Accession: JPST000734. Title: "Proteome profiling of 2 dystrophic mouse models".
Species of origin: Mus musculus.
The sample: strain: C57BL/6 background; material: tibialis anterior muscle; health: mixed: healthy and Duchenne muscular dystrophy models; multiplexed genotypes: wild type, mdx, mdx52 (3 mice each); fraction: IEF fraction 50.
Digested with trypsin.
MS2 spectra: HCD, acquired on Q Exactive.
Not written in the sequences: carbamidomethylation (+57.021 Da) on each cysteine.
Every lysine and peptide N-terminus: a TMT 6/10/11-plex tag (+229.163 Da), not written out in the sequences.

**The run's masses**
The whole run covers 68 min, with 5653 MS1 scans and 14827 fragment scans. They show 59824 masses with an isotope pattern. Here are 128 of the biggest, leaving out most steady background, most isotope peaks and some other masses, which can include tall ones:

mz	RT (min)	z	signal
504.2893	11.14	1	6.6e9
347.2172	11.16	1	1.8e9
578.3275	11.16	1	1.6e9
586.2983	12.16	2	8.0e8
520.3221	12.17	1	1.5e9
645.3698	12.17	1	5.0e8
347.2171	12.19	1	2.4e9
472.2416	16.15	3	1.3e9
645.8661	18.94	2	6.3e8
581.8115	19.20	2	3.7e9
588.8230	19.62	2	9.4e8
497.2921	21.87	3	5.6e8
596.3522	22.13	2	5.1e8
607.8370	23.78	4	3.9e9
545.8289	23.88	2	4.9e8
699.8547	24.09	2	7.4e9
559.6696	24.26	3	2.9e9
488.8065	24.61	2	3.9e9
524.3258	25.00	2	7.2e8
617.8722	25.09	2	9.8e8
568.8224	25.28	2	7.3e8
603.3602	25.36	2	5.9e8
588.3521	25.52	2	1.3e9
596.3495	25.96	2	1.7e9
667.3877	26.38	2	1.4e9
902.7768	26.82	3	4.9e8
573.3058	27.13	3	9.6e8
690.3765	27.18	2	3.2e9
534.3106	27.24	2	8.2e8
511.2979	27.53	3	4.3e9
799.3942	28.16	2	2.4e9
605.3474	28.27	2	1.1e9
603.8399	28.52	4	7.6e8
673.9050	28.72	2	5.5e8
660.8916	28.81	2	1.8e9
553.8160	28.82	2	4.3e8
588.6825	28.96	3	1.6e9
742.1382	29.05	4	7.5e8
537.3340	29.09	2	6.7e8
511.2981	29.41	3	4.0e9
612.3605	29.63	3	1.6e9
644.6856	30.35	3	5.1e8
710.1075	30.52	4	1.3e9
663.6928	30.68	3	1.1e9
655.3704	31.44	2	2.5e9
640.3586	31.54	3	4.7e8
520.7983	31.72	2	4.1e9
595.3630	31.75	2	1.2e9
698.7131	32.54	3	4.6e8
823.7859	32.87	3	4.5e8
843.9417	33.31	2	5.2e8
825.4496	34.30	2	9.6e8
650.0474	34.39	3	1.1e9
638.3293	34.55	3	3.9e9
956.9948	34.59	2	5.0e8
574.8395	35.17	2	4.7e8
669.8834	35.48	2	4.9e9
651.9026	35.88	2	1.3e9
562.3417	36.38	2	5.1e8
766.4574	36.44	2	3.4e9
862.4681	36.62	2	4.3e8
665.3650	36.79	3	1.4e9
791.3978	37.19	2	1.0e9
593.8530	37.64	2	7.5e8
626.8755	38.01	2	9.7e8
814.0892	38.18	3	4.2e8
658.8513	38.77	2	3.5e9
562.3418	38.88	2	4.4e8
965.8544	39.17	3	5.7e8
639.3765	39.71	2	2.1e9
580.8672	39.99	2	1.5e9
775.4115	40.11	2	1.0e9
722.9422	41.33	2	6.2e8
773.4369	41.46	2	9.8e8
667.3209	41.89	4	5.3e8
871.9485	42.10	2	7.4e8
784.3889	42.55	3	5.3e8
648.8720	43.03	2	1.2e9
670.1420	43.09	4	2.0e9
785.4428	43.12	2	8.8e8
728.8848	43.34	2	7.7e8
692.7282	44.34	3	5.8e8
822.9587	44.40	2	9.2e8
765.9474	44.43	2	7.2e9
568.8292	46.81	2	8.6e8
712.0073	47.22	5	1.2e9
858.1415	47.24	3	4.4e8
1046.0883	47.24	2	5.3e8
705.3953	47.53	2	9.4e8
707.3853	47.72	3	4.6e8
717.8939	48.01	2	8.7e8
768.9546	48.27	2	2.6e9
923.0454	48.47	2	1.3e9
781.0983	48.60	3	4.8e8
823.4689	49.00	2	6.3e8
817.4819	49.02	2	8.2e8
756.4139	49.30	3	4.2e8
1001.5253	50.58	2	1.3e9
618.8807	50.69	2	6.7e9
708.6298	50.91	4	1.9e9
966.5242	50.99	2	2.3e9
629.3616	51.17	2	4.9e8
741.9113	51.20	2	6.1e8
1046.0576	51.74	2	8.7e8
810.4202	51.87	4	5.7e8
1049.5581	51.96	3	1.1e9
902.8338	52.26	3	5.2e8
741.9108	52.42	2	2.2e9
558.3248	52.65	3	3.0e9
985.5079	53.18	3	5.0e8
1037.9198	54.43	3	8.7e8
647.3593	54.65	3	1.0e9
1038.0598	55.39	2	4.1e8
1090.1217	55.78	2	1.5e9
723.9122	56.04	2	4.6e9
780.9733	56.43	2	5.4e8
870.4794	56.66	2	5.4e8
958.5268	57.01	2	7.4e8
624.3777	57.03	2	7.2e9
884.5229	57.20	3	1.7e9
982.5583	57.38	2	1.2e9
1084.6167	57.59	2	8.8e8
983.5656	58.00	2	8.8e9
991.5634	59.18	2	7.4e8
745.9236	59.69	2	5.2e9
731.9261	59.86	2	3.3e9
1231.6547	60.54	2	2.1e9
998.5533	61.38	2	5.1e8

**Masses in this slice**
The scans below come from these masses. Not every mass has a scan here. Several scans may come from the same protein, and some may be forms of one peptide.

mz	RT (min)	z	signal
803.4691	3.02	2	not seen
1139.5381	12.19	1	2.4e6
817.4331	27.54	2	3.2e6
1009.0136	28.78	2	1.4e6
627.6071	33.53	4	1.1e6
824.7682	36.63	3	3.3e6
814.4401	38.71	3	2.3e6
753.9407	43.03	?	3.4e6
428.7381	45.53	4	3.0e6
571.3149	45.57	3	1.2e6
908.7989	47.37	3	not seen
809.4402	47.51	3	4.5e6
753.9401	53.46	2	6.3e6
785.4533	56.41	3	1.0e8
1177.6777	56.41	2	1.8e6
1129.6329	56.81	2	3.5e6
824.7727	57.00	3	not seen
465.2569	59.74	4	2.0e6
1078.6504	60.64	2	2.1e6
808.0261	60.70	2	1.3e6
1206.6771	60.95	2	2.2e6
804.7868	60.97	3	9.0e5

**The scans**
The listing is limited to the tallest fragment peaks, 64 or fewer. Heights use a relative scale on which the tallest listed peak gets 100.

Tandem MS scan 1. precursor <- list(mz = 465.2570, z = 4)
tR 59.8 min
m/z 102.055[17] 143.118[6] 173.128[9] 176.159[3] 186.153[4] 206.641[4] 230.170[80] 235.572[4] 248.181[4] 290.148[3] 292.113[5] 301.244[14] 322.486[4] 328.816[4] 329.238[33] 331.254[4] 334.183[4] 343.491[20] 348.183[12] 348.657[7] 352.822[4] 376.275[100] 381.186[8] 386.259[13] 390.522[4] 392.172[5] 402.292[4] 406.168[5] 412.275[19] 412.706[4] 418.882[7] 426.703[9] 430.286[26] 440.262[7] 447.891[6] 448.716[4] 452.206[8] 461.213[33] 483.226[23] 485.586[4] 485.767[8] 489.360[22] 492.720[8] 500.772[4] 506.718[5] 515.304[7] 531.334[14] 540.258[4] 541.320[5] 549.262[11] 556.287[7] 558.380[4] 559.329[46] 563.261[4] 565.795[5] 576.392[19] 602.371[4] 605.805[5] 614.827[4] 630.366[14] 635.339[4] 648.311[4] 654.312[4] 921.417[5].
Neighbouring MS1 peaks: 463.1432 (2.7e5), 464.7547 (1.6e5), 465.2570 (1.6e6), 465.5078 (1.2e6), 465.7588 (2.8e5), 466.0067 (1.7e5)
Fragment assignments:
mz,ion
376.275,y1+ +K
489.360,y2+ +L
576.392,y3+ +S
614.827,y8++
329.238,b1+ +V
430.286,b2+ +T
559.329,b3+ +E
630.366,b4+ +A
558.380,y3-H2O+
556.287,y7-H2O++
412.275,b2-H2O+
541.320,b3-H2O+
301.244,a1+
402.292,a2+
531.334,a3+
602.371,a4+
102.055,imm(E)
230.170,whole tag
Best hit: VTEAVECLLSLK, carrying a calcium ion in place of two protons (+37.947 Da) at an undetermined site (prob. 90%)
From: Bifunctional glutamate/proline--tRNA ligase (Eprs1, Q8CGC7)

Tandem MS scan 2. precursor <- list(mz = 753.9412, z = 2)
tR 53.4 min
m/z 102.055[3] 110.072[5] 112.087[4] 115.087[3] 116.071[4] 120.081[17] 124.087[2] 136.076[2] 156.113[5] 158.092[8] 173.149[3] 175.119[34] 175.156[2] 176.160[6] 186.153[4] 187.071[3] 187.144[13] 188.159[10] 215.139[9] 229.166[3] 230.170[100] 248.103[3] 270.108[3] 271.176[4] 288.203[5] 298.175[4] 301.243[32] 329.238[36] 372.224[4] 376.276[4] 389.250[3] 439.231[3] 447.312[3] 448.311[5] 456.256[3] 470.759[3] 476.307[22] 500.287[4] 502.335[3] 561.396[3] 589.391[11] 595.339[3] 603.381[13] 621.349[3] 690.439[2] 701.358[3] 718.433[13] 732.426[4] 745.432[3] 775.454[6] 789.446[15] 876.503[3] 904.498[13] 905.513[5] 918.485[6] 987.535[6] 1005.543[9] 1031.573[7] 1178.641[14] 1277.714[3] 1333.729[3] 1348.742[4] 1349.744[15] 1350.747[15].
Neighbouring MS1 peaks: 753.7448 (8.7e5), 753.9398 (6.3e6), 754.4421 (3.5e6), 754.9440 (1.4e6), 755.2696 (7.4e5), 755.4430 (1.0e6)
Fragment assignments:
mz,ion
175.119,y1+ +R
288.203,y2+ +L
389.250,y3+ +T
502.335,y4+ +I
603.381,y5+ +T
732.426,y6+ +E
789.446,y7+ +G
918.485,y8+ +E
1031.573,y9+ +L
1178.641,y10+ +F
329.238,b1+ +V
476.307,b2+ +F
589.391,b3+ +L
718.433,b4+ +E
775.454,b5+ +G
904.498,b6+ +E
1005.543,b7+ +T
158.092,y1-NH3+
271.176,y2-NH3+
372.224,y3-NH3+
987.535,b7-H2O+
301.243,a1+
448.311,a2+
561.396,a3+
690.439,a4+
876.503,a6+
745.432,precursor-NH3++
187.071,internal-EG
187.144,internal-TI-CO
215.139,internal-TI
102.055,imm(E)
112.087,imm(R-NH3)
120.081,imm(F)
230.170,whole tag
Best hit: VFLEGETITLR (prob. 99%)
From: Low affinity immunoglobulin gamma Fc region receptor II (Fcgr2, P08101) (or a close relative)

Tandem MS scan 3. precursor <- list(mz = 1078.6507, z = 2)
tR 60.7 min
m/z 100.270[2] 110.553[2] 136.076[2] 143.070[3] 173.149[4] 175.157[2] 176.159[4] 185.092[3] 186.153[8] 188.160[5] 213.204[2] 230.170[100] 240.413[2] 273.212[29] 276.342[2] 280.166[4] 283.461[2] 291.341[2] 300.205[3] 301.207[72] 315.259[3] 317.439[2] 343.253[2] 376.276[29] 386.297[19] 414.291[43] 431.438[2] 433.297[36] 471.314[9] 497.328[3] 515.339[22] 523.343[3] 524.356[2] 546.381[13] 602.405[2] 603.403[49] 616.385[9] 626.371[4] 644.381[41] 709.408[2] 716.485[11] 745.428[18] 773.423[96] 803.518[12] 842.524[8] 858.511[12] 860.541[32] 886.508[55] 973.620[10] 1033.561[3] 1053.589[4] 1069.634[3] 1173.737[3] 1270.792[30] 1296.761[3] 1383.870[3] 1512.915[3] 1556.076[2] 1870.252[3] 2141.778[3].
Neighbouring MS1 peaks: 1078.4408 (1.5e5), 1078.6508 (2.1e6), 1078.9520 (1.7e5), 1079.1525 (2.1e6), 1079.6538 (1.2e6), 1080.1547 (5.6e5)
Fragment assignments:
mz,ion
376.276,y1+ +K
433.297,y2+ +G
546.381,y3+ +L
603.403,y4+ +G
716.485,y5+ +I
803.518,y6+ +S
860.541,y7+ +G
973.620,y8+ +L
1173.737,y10+ +SL
1270.792,y11+ +P
1383.870,y12+ +L
1512.915,y13+ +E
301.207,b1+ +A
414.291,b2+ +I
515.339,b3+ +T
644.381,b4+ +Q[+0.9840]
773.423,b5+ +E
886.508,b6+ +L
1296.761,b10+
842.524,y7-H2O+
497.328,b3-H2O+
626.371,b4-H2O+
273.212,a1+
386.297,a2+
616.385,a4+
745.428,a5+
858.511,a6+
185.092,internal-PS
230.170,whole tag
Best hit: AITQ[+0.9840]ELPSLLGSIGLGK (prob. 99%)
From: Sarcalumenin (Srl, Q7TQ48)

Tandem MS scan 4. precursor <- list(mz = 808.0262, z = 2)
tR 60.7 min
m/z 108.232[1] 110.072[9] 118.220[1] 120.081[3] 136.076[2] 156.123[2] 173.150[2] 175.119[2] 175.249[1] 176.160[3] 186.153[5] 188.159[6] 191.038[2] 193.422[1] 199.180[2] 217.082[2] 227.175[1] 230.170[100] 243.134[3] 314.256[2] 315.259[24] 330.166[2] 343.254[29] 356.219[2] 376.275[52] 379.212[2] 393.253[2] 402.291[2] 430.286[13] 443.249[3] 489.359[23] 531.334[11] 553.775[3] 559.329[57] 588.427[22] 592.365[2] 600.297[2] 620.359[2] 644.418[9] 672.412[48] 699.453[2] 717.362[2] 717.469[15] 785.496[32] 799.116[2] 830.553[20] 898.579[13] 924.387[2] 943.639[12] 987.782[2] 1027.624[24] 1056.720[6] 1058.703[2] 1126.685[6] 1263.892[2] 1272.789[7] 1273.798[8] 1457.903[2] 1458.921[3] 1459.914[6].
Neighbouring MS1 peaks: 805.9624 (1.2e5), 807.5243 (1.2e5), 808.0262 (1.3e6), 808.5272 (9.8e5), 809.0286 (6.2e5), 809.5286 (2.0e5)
Fragment assignments:
mz,ion
376.275,y1+ +K
489.359,y2+ +L
588.427,y3+ +V
717.469,y4+ +E
830.553,y5+ +I
943.639,y6+ +I
1056.720,y7+ +I
1272.789,y9+ +SE
343.254,b1+ +I
430.286,b2+ +S
559.329,b3+ +E
672.412,b4+ +I
785.496,b5+ +I
898.579,b6+ +I
1027.624,b7+ +E
1126.685,b8+ +V
699.453,y4-H2O+
315.259,a1+
402.291,a2+
531.334,a3+
644.418,a4+
199.180,internal-II-CO
217.082,internal-SE
227.175,internal-II
243.134,internal-EI
330.166,internal-SEI
356.219,internal-EII
443.249,internal-SEII
230.170,whole tag
1273.798,y9+ iso1
Best hit: ISEIIIEVLK (prob. 99%)
From: Myoglobin (Mb, P04247)

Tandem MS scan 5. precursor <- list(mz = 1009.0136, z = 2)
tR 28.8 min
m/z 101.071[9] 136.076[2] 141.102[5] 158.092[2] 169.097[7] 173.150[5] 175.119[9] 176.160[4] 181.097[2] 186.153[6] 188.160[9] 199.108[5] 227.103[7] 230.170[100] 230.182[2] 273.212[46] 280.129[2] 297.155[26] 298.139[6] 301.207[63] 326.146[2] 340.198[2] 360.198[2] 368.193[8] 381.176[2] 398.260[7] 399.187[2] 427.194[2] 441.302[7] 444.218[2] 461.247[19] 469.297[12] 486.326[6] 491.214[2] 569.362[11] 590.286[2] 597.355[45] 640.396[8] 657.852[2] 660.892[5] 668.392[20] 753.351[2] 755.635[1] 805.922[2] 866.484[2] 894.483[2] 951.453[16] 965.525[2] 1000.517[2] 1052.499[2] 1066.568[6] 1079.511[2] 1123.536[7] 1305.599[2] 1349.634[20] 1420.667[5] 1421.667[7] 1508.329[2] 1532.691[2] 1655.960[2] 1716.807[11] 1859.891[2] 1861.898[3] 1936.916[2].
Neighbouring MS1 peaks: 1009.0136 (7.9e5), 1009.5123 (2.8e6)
Fragment assignments:
mz,ion
175.119,y1+ +R
360.198,y3+ +GQ
461.247,y4+ +T
590.286,y5+ +E
753.351,y6+ +Y
951.453,y8+ +PT
1052.499,y9+ +T
1123.536,y10+ +A
1349.634,y12+ +PE
1420.667,y13+ +A
1716.807,y16+ +PAQ
301.207,b1+ +A
398.260,b2+ +P
469.297,b3+ +A
597.355,b4+ +Q
668.392,b5+ +A
894.483,b7+ +PE
965.525,b8+ +A
1066.568,b9+ +T
158.092,y1-NH3+
444.218,y4-NH3+
273.212,a1+
441.302,a3+
569.362,a4+
640.396,a5+
141.102,internal-PA-CO
169.097,internal-PA
181.097,internal-TP-H2O
199.108,internal-TP
227.103,internal-PE
280.129,internal-APE-H2O
297.155,internal-PAQ
298.139,internal-APE
368.193,internal-PAQA
399.187,internal-PEAT
491.214,internal-PTYE
101.071,imm(Q)
136.076,imm(Y)
230.170,whole tag
1421.667,y13+ iso1
Best hit: APAQAPEATPTYETGQR (prob. 99%)
From: Tuberin (Tsc2, Q61037)

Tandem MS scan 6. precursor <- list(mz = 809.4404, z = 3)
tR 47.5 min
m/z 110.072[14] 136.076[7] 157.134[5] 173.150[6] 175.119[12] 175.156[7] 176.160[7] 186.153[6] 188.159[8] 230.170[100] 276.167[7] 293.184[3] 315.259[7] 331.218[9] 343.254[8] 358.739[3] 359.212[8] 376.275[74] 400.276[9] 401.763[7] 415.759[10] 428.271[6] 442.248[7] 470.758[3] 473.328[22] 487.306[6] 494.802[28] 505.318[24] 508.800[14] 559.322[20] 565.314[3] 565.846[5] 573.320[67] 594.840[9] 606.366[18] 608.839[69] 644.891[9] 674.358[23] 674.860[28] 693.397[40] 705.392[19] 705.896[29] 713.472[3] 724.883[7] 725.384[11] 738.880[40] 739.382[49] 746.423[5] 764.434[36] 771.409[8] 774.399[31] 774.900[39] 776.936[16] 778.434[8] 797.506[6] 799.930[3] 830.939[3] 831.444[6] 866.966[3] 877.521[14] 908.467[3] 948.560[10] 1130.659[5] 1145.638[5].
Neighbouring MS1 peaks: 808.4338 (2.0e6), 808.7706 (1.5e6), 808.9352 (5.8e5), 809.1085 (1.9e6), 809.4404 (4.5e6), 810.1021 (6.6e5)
Fragment assignments:
mz,ion
376.275,y1+ +K
505.318,y2+ +E
606.366,y3+ +T
693.397,y4+ +S
764.434,y5+ +A
877.521,y6+ +L
948.560,y7+ +A
359.212,b1+ +E
358.739,b2++ +K
415.759,b3++ +N
508.800,b4++ +W
1145.638,b5+ +E
573.320,b5++
608.839,b6++ +A
674.358,b7++ +M
738.880,b8++ +E
774.399,b9++ +A
830.939,b10++ +L
487.306,y2-H2O+
746.423,y5-H2O+
331.218,a1+
230.170,whole tag
674.860,b7++ iso1
739.382,b8++ iso1
774.900,b9++ iso1
831.444,b10++ iso1
Best hit: EKNWEAMEALASTEK with an M+2 precursor (prob. 99%)
From: Kinectin (Ktn1, Q61595)

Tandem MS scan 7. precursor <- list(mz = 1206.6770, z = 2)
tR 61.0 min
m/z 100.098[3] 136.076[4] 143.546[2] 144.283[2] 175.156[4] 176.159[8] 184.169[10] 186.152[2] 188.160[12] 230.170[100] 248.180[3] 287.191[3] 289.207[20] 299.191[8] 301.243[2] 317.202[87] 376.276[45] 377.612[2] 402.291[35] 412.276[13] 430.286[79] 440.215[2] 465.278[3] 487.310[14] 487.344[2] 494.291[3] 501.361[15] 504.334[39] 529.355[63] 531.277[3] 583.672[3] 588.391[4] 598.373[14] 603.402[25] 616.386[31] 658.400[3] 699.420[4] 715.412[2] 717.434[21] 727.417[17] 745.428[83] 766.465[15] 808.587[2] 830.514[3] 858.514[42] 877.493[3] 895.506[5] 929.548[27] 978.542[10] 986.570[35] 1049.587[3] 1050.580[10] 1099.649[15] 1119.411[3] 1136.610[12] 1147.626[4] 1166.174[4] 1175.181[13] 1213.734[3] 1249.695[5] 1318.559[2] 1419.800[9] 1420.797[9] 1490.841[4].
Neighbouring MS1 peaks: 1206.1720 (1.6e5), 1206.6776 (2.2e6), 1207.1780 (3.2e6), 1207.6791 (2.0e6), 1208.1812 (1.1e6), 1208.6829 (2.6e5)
Fragment assignments:
mz,ion
376.276,y1+ +K
504.334,y2+ +Q
603.402,y3+ +V
766.465,y4+ +Y
895.506,y5+ +E
317.202,b1+ +S
430.286,b2+ +I
529.355,b3+ +V
616.386,b4+ +S
745.428,b5+ +E
858.514,b6+ +L
929.548,b7+ +A
986.570,b8+ +G
1099.649,b9+ +L
487.310,y2-NH3+
877.493,y5-H2O+
978.542,y6-CH4SO+
1049.587,y7-CH4SO+
1136.610,y8-CH4SO+
1249.695,y9-CH4SO+
1419.800,y11-CH4SO+
1490.841,y12-CH4SO+
412.276,b2-H2O+
598.373,b4-H2O+
727.417,b5-H2O+
289.207,a1+
402.291,a2+
501.361,a3+
588.391,a4+
717.434,a5+
830.514,a6+
136.076,imm(Y)
230.170,whole tag
1420.797,y11-CH4SO+ iso1
Best hit: SIVSELAGLLSAM[+15.9949]EYVQK (prob. 99%)
From: Signal transducer and activator of transcription 3 (Stat3, P42227)

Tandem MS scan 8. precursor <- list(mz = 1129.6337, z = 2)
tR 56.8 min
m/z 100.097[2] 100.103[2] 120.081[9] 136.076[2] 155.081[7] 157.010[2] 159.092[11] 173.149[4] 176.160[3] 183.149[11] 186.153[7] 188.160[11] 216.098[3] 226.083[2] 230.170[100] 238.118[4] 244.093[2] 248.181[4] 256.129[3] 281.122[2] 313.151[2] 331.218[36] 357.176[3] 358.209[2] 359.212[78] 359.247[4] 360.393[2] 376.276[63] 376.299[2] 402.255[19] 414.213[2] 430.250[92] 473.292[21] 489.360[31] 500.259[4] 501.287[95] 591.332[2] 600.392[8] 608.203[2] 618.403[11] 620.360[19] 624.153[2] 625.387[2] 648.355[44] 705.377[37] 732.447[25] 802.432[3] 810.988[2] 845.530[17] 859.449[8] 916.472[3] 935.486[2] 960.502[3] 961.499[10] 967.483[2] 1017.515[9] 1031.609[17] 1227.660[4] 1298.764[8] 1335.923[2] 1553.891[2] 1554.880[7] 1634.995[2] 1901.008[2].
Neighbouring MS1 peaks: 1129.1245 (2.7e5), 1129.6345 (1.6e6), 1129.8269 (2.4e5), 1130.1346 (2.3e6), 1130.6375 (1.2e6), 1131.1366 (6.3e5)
Fragment assignments:
mz,ion
376.276,y1+ +K
489.360,y2+ +I
618.403,y3+ +E
732.447,y4+ +N
845.530,y5+ +L
1031.609,y6+ +W
1298.764,y9+ +GPI
1553.891,y12+ +PGT
359.212,b1+ +E
430.250,b2+ +A
501.287,b3+ +A
648.355,b4+ +F
705.377,b5+ +G
802.432,b6+ +P
859.449,b7+ +G
960.502,b8+ +T
1017.515,b9+ +G
1227.660,b11+ +PI
359.247,y1-NH3+
600.392,y3-H2O+
331.218,a1+
402.255,a2+
473.292,a3+
620.360,a4+
155.081,internal-GP
216.098,internal-GTG
226.083,internal-NE-H2O
238.118,internal-PGT-H2O
244.093,internal-NE
256.129,internal-PGT
313.151,internal-GPGT
357.176,internal-LNE
414.213,internal-WLN
120.081,imm(F)
159.092,imm(W)
230.170,whole tag
Best hit: EAAFGPGTGPIWLNEIK (prob. 99%)
From: Scavenger receptor cysteine-rich type 1 protein M130 (Cd163, Q2VLH6)

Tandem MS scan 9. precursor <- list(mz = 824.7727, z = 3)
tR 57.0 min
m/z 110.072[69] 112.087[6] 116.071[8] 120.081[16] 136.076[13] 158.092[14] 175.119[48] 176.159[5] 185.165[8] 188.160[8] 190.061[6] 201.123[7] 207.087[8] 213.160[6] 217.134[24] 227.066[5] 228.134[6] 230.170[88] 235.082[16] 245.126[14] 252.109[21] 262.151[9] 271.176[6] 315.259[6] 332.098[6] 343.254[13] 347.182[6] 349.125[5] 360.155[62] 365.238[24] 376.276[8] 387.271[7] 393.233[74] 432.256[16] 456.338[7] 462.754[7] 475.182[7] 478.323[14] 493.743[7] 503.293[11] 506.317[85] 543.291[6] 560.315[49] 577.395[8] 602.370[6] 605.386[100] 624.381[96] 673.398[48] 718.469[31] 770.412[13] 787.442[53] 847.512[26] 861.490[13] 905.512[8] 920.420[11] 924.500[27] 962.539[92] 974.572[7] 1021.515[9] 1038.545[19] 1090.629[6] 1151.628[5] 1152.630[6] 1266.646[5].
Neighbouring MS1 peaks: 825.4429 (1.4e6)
Fragment assignments:
mz,ion
175.119,y1+ +R
262.151,y2+ +S
432.256,y4+ +GL
503.293,y5+ +A
560.315,y6+ +G
673.398,y7+ +L
787.442,y8+ +N
924.500,y9+ +H
462.754,y9++
1038.545,y10+ +N
1151.628,y11+ +L
1266.646,y12+ +D
393.233,b1+ +Y
506.317,b2+ +I
605.386,b3+ +V
718.469,b4+ +I
847.512,b5+ +E
962.539,b6+ +D
158.092,y1-NH3+
245.126,y2-NH3+
543.291,y6-NH3+
770.412,y8-NH3+
1021.515,y10-NH3+
365.238,a1+
478.323,a2+
577.395,a3+
185.165,internal-IV-CO
201.123,internal-LS
213.160,internal-IV
228.134,internal-LN
252.109,internal-NH
360.155,internal-DPF
475.182,internal-DPFD
110.072,imm(H)
112.087,imm(R-NH3)
120.081,imm(F)
136.076,imm(Y)
230.170,whole tag
1152.630,y11+ iso1
Best hit: YIVIEDPFDLNHNLGAGLSR (prob. 99%)
From: Terminal uridylyltransferase 7 (Tut7, Q5BLK4)

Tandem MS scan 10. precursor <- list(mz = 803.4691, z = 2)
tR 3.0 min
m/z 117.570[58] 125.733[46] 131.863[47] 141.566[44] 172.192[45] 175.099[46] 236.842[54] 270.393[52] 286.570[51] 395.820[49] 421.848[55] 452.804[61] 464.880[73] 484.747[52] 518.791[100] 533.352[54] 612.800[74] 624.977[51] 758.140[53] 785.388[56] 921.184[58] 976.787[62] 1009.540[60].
Fragment assignments: no assignments
Best hit: unidentified

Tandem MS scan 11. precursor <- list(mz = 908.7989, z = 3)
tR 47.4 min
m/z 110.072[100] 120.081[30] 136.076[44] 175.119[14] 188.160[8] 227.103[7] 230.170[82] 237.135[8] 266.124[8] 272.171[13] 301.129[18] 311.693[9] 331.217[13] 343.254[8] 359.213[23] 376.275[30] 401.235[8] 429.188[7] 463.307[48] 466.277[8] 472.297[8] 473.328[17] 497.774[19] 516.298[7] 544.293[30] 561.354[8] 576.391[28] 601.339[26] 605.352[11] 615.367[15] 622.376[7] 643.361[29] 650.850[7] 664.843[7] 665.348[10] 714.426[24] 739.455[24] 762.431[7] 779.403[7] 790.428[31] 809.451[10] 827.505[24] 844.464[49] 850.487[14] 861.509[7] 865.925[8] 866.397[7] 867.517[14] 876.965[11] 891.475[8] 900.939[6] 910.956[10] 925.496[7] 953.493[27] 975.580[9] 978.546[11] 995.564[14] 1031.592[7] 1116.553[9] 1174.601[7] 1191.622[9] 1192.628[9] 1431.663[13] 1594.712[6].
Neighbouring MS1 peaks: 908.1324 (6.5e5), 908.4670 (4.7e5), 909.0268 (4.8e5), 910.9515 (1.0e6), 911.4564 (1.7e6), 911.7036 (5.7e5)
Fragment assignments:
mz,ion
175.119,y1+ +R
272.171,y2+ +P
622.376,y5+ +PPR
311.693,y5++
497.774,y9++
359.213,b1+ +E
472.297,b2+ +L
601.339,b3+ +E
714.426,b4+ +L
827.505,b5+ +L
1031.592,b7+ +FG
1191.622,b8+ +C
664.843,b9++ +H
605.352,y5-NH3+
866.397,y16-NH3++
331.217,a1+
110.072,imm(H)
120.081,imm(F)
230.170,whole tag
665.348,b9++ iso1
1192.628,b8+ iso1
Best hit: ELELLFGCHVEGDAAETPPRPR with an M+2 precursor (prob. 99%)
From: Dual specificity mitogen-activated protein kinase kinase 1 (Map2k1, P31938)

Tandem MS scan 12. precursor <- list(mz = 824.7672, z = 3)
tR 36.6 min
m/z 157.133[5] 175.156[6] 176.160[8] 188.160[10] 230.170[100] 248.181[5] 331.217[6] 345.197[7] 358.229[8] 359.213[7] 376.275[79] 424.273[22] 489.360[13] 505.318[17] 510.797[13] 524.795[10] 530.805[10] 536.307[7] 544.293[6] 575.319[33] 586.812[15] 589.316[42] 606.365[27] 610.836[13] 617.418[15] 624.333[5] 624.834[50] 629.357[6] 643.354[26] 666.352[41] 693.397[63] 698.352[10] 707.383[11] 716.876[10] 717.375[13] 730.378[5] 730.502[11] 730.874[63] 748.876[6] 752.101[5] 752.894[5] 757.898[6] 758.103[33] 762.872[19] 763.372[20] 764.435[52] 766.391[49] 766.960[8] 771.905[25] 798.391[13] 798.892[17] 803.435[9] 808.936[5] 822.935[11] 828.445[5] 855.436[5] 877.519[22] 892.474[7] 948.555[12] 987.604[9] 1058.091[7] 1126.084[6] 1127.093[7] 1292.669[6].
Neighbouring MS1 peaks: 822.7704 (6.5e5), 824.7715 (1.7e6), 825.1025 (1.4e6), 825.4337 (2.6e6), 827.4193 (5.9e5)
Fragment assignments:
mz,ion
376.275,y1+ +K
505.318,y2+ +E
606.365,y3+ +T
693.397,y4+ +S
764.435,y5+ +A
877.519,y6+ +L
948.555,y7+ +A
359.213,b1+ +E
524.795,b4++ +KNW[+31.9898]
589.316,b5++ +E
624.834,b6++ +A
698.352,b7++ +M[+15.9949]
762.872,b8++ +E
798.391,b9++ +A
331.217,a1+
803.435,precursor-CH4SO+++
230.170,whole tag
763.372,b8++ iso1
798.892,b9++ iso1
Best hit: EKNW[+31.9898]EAM[+15.9949]EALASTEK (prob. 85%)
From: Kinectin (Ktn1, Q61595)

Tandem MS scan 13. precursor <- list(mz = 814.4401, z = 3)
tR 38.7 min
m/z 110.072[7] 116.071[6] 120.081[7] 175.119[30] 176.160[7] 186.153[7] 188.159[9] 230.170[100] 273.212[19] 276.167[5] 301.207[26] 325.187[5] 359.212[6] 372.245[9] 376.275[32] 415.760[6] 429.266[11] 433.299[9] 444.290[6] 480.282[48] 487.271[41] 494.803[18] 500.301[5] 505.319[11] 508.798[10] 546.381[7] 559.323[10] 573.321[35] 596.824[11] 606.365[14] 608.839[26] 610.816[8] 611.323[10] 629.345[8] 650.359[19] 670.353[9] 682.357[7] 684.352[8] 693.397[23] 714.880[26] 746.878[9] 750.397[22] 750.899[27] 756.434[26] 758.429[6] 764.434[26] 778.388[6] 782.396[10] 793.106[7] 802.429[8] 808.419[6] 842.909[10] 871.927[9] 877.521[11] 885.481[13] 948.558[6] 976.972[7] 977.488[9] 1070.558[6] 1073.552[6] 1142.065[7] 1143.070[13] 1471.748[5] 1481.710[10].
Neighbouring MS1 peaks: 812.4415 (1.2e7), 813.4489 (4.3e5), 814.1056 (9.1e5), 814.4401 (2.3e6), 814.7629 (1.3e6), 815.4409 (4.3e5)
Fragment assignments:
mz,ion
376.275,y1+ +K
505.319,y2+ +E
606.365,y3+ +T
693.397,y4+ +S
764.434,y5+ +A
877.521,y6+ +L
948.558,y7+ +A
359.212,b1+ +E
415.760,b3++ +KN
508.798,b4++ +W
573.321,b5++ +E
608.839,b6++ +A
682.357,b7++ +M[+15.9949]
746.878,b8++ +E
782.396,b9++ +A
230.170,whole tag
Best hit: EKNWEAM[+15.9949]EALASTEK with an M+1 precursor (prob. 99%)
From: Kinectin (Ktn1, Q61595)

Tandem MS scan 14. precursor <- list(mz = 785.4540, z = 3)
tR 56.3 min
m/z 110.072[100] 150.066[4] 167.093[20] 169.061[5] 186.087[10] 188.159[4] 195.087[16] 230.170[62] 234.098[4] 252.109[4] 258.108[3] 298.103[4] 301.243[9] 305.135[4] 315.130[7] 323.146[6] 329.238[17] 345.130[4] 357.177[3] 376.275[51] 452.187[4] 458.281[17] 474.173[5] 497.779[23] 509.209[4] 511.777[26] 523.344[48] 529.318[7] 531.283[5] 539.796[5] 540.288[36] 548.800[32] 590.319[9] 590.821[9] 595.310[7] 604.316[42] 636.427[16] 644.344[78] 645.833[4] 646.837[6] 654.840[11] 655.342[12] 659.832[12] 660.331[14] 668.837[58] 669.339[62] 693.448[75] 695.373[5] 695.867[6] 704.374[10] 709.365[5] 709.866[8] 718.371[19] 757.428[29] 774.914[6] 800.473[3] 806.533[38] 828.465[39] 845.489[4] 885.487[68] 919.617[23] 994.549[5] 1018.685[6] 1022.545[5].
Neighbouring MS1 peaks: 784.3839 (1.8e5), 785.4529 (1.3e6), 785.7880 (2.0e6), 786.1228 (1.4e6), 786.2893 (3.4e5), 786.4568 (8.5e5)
Fragment assignments:
mz,ion
376.275,y1+ +K
523.344,y2+ +F
636.427,y3+ +L
693.448,y4+ +G
806.533,y5+ +I
919.617,y6+ +L
1018.685,y7+ +V
329.238,b1+ +V
458.281,b2+ +E
529.318,b3+ +A
644.344,b4+ +D
757.428,b5+ +L
828.465,b6+ +A
885.487,b7+ +G
1022.545,b8+ +H
511.777,b8++
540.288,b9++ +G
604.316,b10++ +Q
668.837,b11++ +E
718.371,b12++ +V
774.914,b13++ +L
531.283,b9-H2O++
595.310,b10-H2O++
659.832,b11-H2O++
709.365,b12-H2O++
301.243,a1+
800.473,a6+
994.549,a8+
167.093,internal-GH-CO
186.087,internal-GQ
195.087,internal-GH
252.109,internal-GHG
258.108,internal-QE
315.130,internal-GQE
323.146,internal-HGQ
357.177,internal-QEV
452.187,internal-HGQE
110.072,imm(H)
230.170,whole tag
660.331,b11-H2O++ iso1
669.339,b11++ iso1
709.866,b12-H2O++ iso1
Best hit: VEADLAGHGQEVLIGLFK (prob. 99%)
From: Myoglobin (Mb, P04247)

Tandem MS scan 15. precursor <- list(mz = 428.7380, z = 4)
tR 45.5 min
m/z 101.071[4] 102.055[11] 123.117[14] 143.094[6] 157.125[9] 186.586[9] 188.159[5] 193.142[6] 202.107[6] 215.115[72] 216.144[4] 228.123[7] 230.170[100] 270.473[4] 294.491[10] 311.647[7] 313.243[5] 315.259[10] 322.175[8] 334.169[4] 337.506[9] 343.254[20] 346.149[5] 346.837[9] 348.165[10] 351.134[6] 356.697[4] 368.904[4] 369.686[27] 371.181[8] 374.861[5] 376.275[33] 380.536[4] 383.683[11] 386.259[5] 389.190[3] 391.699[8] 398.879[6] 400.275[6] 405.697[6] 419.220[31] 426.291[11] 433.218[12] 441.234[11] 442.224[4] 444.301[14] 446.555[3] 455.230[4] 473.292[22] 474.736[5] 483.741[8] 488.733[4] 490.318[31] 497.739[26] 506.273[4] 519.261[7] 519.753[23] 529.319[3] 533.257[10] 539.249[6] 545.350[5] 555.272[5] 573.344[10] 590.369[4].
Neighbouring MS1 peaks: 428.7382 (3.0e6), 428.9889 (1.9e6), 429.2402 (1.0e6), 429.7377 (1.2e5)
Fragment assignments:
mz,ion
376.275,y1+ +K
490.318,y2+ +N
506.273,y7++
343.254,b1+ +L
444.301,b2+ +T
573.344,b3+ +E
473.292,y2-NH3+
426.291,b2-H2O+
315.259,a1+
545.350,a3+
101.071,imm(Q)
102.055,imm(E)
230.170,whole tag
Best hit: LTEQAVEAINK, carrying a calcium ion in place of two protons (+37.947 Da) at an undetermined site (prob. 90%)
From: Serine/threonine-protein phosphatase CPPED1 (Cpped1, Q8BFS6)

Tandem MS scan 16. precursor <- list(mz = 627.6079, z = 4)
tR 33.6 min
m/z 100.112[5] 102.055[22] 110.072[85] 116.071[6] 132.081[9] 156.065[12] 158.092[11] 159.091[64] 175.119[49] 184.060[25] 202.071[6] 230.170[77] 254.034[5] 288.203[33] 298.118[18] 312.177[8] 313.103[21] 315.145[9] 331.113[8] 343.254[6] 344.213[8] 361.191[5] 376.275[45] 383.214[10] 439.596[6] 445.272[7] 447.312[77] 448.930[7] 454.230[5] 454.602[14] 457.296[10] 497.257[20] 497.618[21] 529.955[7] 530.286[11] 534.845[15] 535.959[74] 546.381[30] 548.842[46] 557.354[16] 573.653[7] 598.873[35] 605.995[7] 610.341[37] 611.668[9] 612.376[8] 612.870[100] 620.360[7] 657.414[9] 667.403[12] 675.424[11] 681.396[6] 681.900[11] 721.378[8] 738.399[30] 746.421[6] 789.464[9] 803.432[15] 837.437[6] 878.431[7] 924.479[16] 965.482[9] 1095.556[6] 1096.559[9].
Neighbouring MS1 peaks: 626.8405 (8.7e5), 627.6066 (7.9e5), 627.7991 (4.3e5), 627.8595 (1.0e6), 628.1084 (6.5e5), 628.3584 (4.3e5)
Fragment assignments:
mz,ion
376.275,y1+ +K
447.312,y2+ +A
546.381,y3+ +V
675.424,y4+ +E
789.464,y5+ +N
343.254,b1+ +I
548.842,b6++
612.870,b7++ +Q
681.396,b8++ +H
454.602,b8+++
497.618,b9+++ +E
803.432,b10++ +D
535.959,b10+++
573.653,b11+++ +L
611.668,b12+++ +N
657.414,y4-H2O+
102.055,imm(E)
110.072,imm(H)
230.170,whole tag
Best hit: IIKD[-18.0106]GEQHEDLNEVAK (prob. 80%) or IIKDGE[-18.0106]QHEDLNEVAK (prob. 5%)
From: Apoptosis-inducing factor 1, mitochondrial (Aifm1, Q9Z0X1)

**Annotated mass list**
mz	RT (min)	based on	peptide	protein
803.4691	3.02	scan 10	unassigned	-
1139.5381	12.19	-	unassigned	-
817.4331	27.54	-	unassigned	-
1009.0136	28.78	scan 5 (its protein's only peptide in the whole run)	APAQAPEATPTYETGQR	Tsc2 (rests on one peptide)
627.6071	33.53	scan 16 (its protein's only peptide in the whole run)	IIKD[-18.0106]GEQHEDLNEVAK (site uncertain)	Aifm1 (rests on one peptide)
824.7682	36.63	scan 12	EKNW[+31.9898]EAM[+15.9949]EALASTEK	Ktn1
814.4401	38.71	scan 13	EKNWEAM[+15.9949]EALASTEK with an M+1 precursor	Ktn1
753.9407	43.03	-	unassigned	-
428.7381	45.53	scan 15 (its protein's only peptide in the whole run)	LTEQAVEAINK, carrying a calcium ion in place of two protons (+37.947 Da) at an undetermined site	Cpped1 (rests on one peptide)
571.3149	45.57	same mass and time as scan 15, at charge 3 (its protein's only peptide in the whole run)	LTEQAVEAINK with a calcium ion in place of two protons (+37.947 Da); the site is not settled	Cpped1 (rests on one peptide)
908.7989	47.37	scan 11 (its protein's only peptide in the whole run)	ELELLFGCHVEGDAAETPPRPR with an M+2 precursor	Map2k1 (rests on one peptide)
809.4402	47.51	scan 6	EKNWEAMEALASTEK with an M+2 precursor	Ktn1
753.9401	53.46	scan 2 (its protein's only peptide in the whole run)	VFLEGETITLR	Fcgr2 (or a close relative) (rests on one peptide)
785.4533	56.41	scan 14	VEADLAGHGQEVLIGLFK	Mb
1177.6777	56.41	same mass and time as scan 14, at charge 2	VEADLAGHGQEVLIGLFK	Mb
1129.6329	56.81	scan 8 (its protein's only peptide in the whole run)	EAAFGPGTGPIWLNEIK	Cd163 (rests on one peptide)
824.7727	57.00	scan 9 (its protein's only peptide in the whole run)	YIVIEDPFDLNHNLGAGLSR	Tut7 (rests on one peptide)
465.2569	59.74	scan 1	VTEAVECLLSLK, carrying a calcium ion in place of two protons (+37.947 Da) at an undetermined site	Eprs1
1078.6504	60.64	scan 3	AITQ[+0.9840]ELPSLLGSIGLGK	Srl
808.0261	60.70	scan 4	ISEIIIEVLK	Mb
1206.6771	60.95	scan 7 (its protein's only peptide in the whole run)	SIVSELAGLLSAM[+15.9949]EYVQK	Stat3 (rests on one peptide)
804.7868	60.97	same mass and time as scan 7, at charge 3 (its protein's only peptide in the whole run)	SIVSELAGLLSAM[+15.9949]EYVQK	Stat3 (rests on one peptide)

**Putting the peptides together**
- Scans 4 and 14: 2 peptides of Myoglobin (Mb, P04247). These scans cover residues 18-35 and 108-117 of its 154 residues.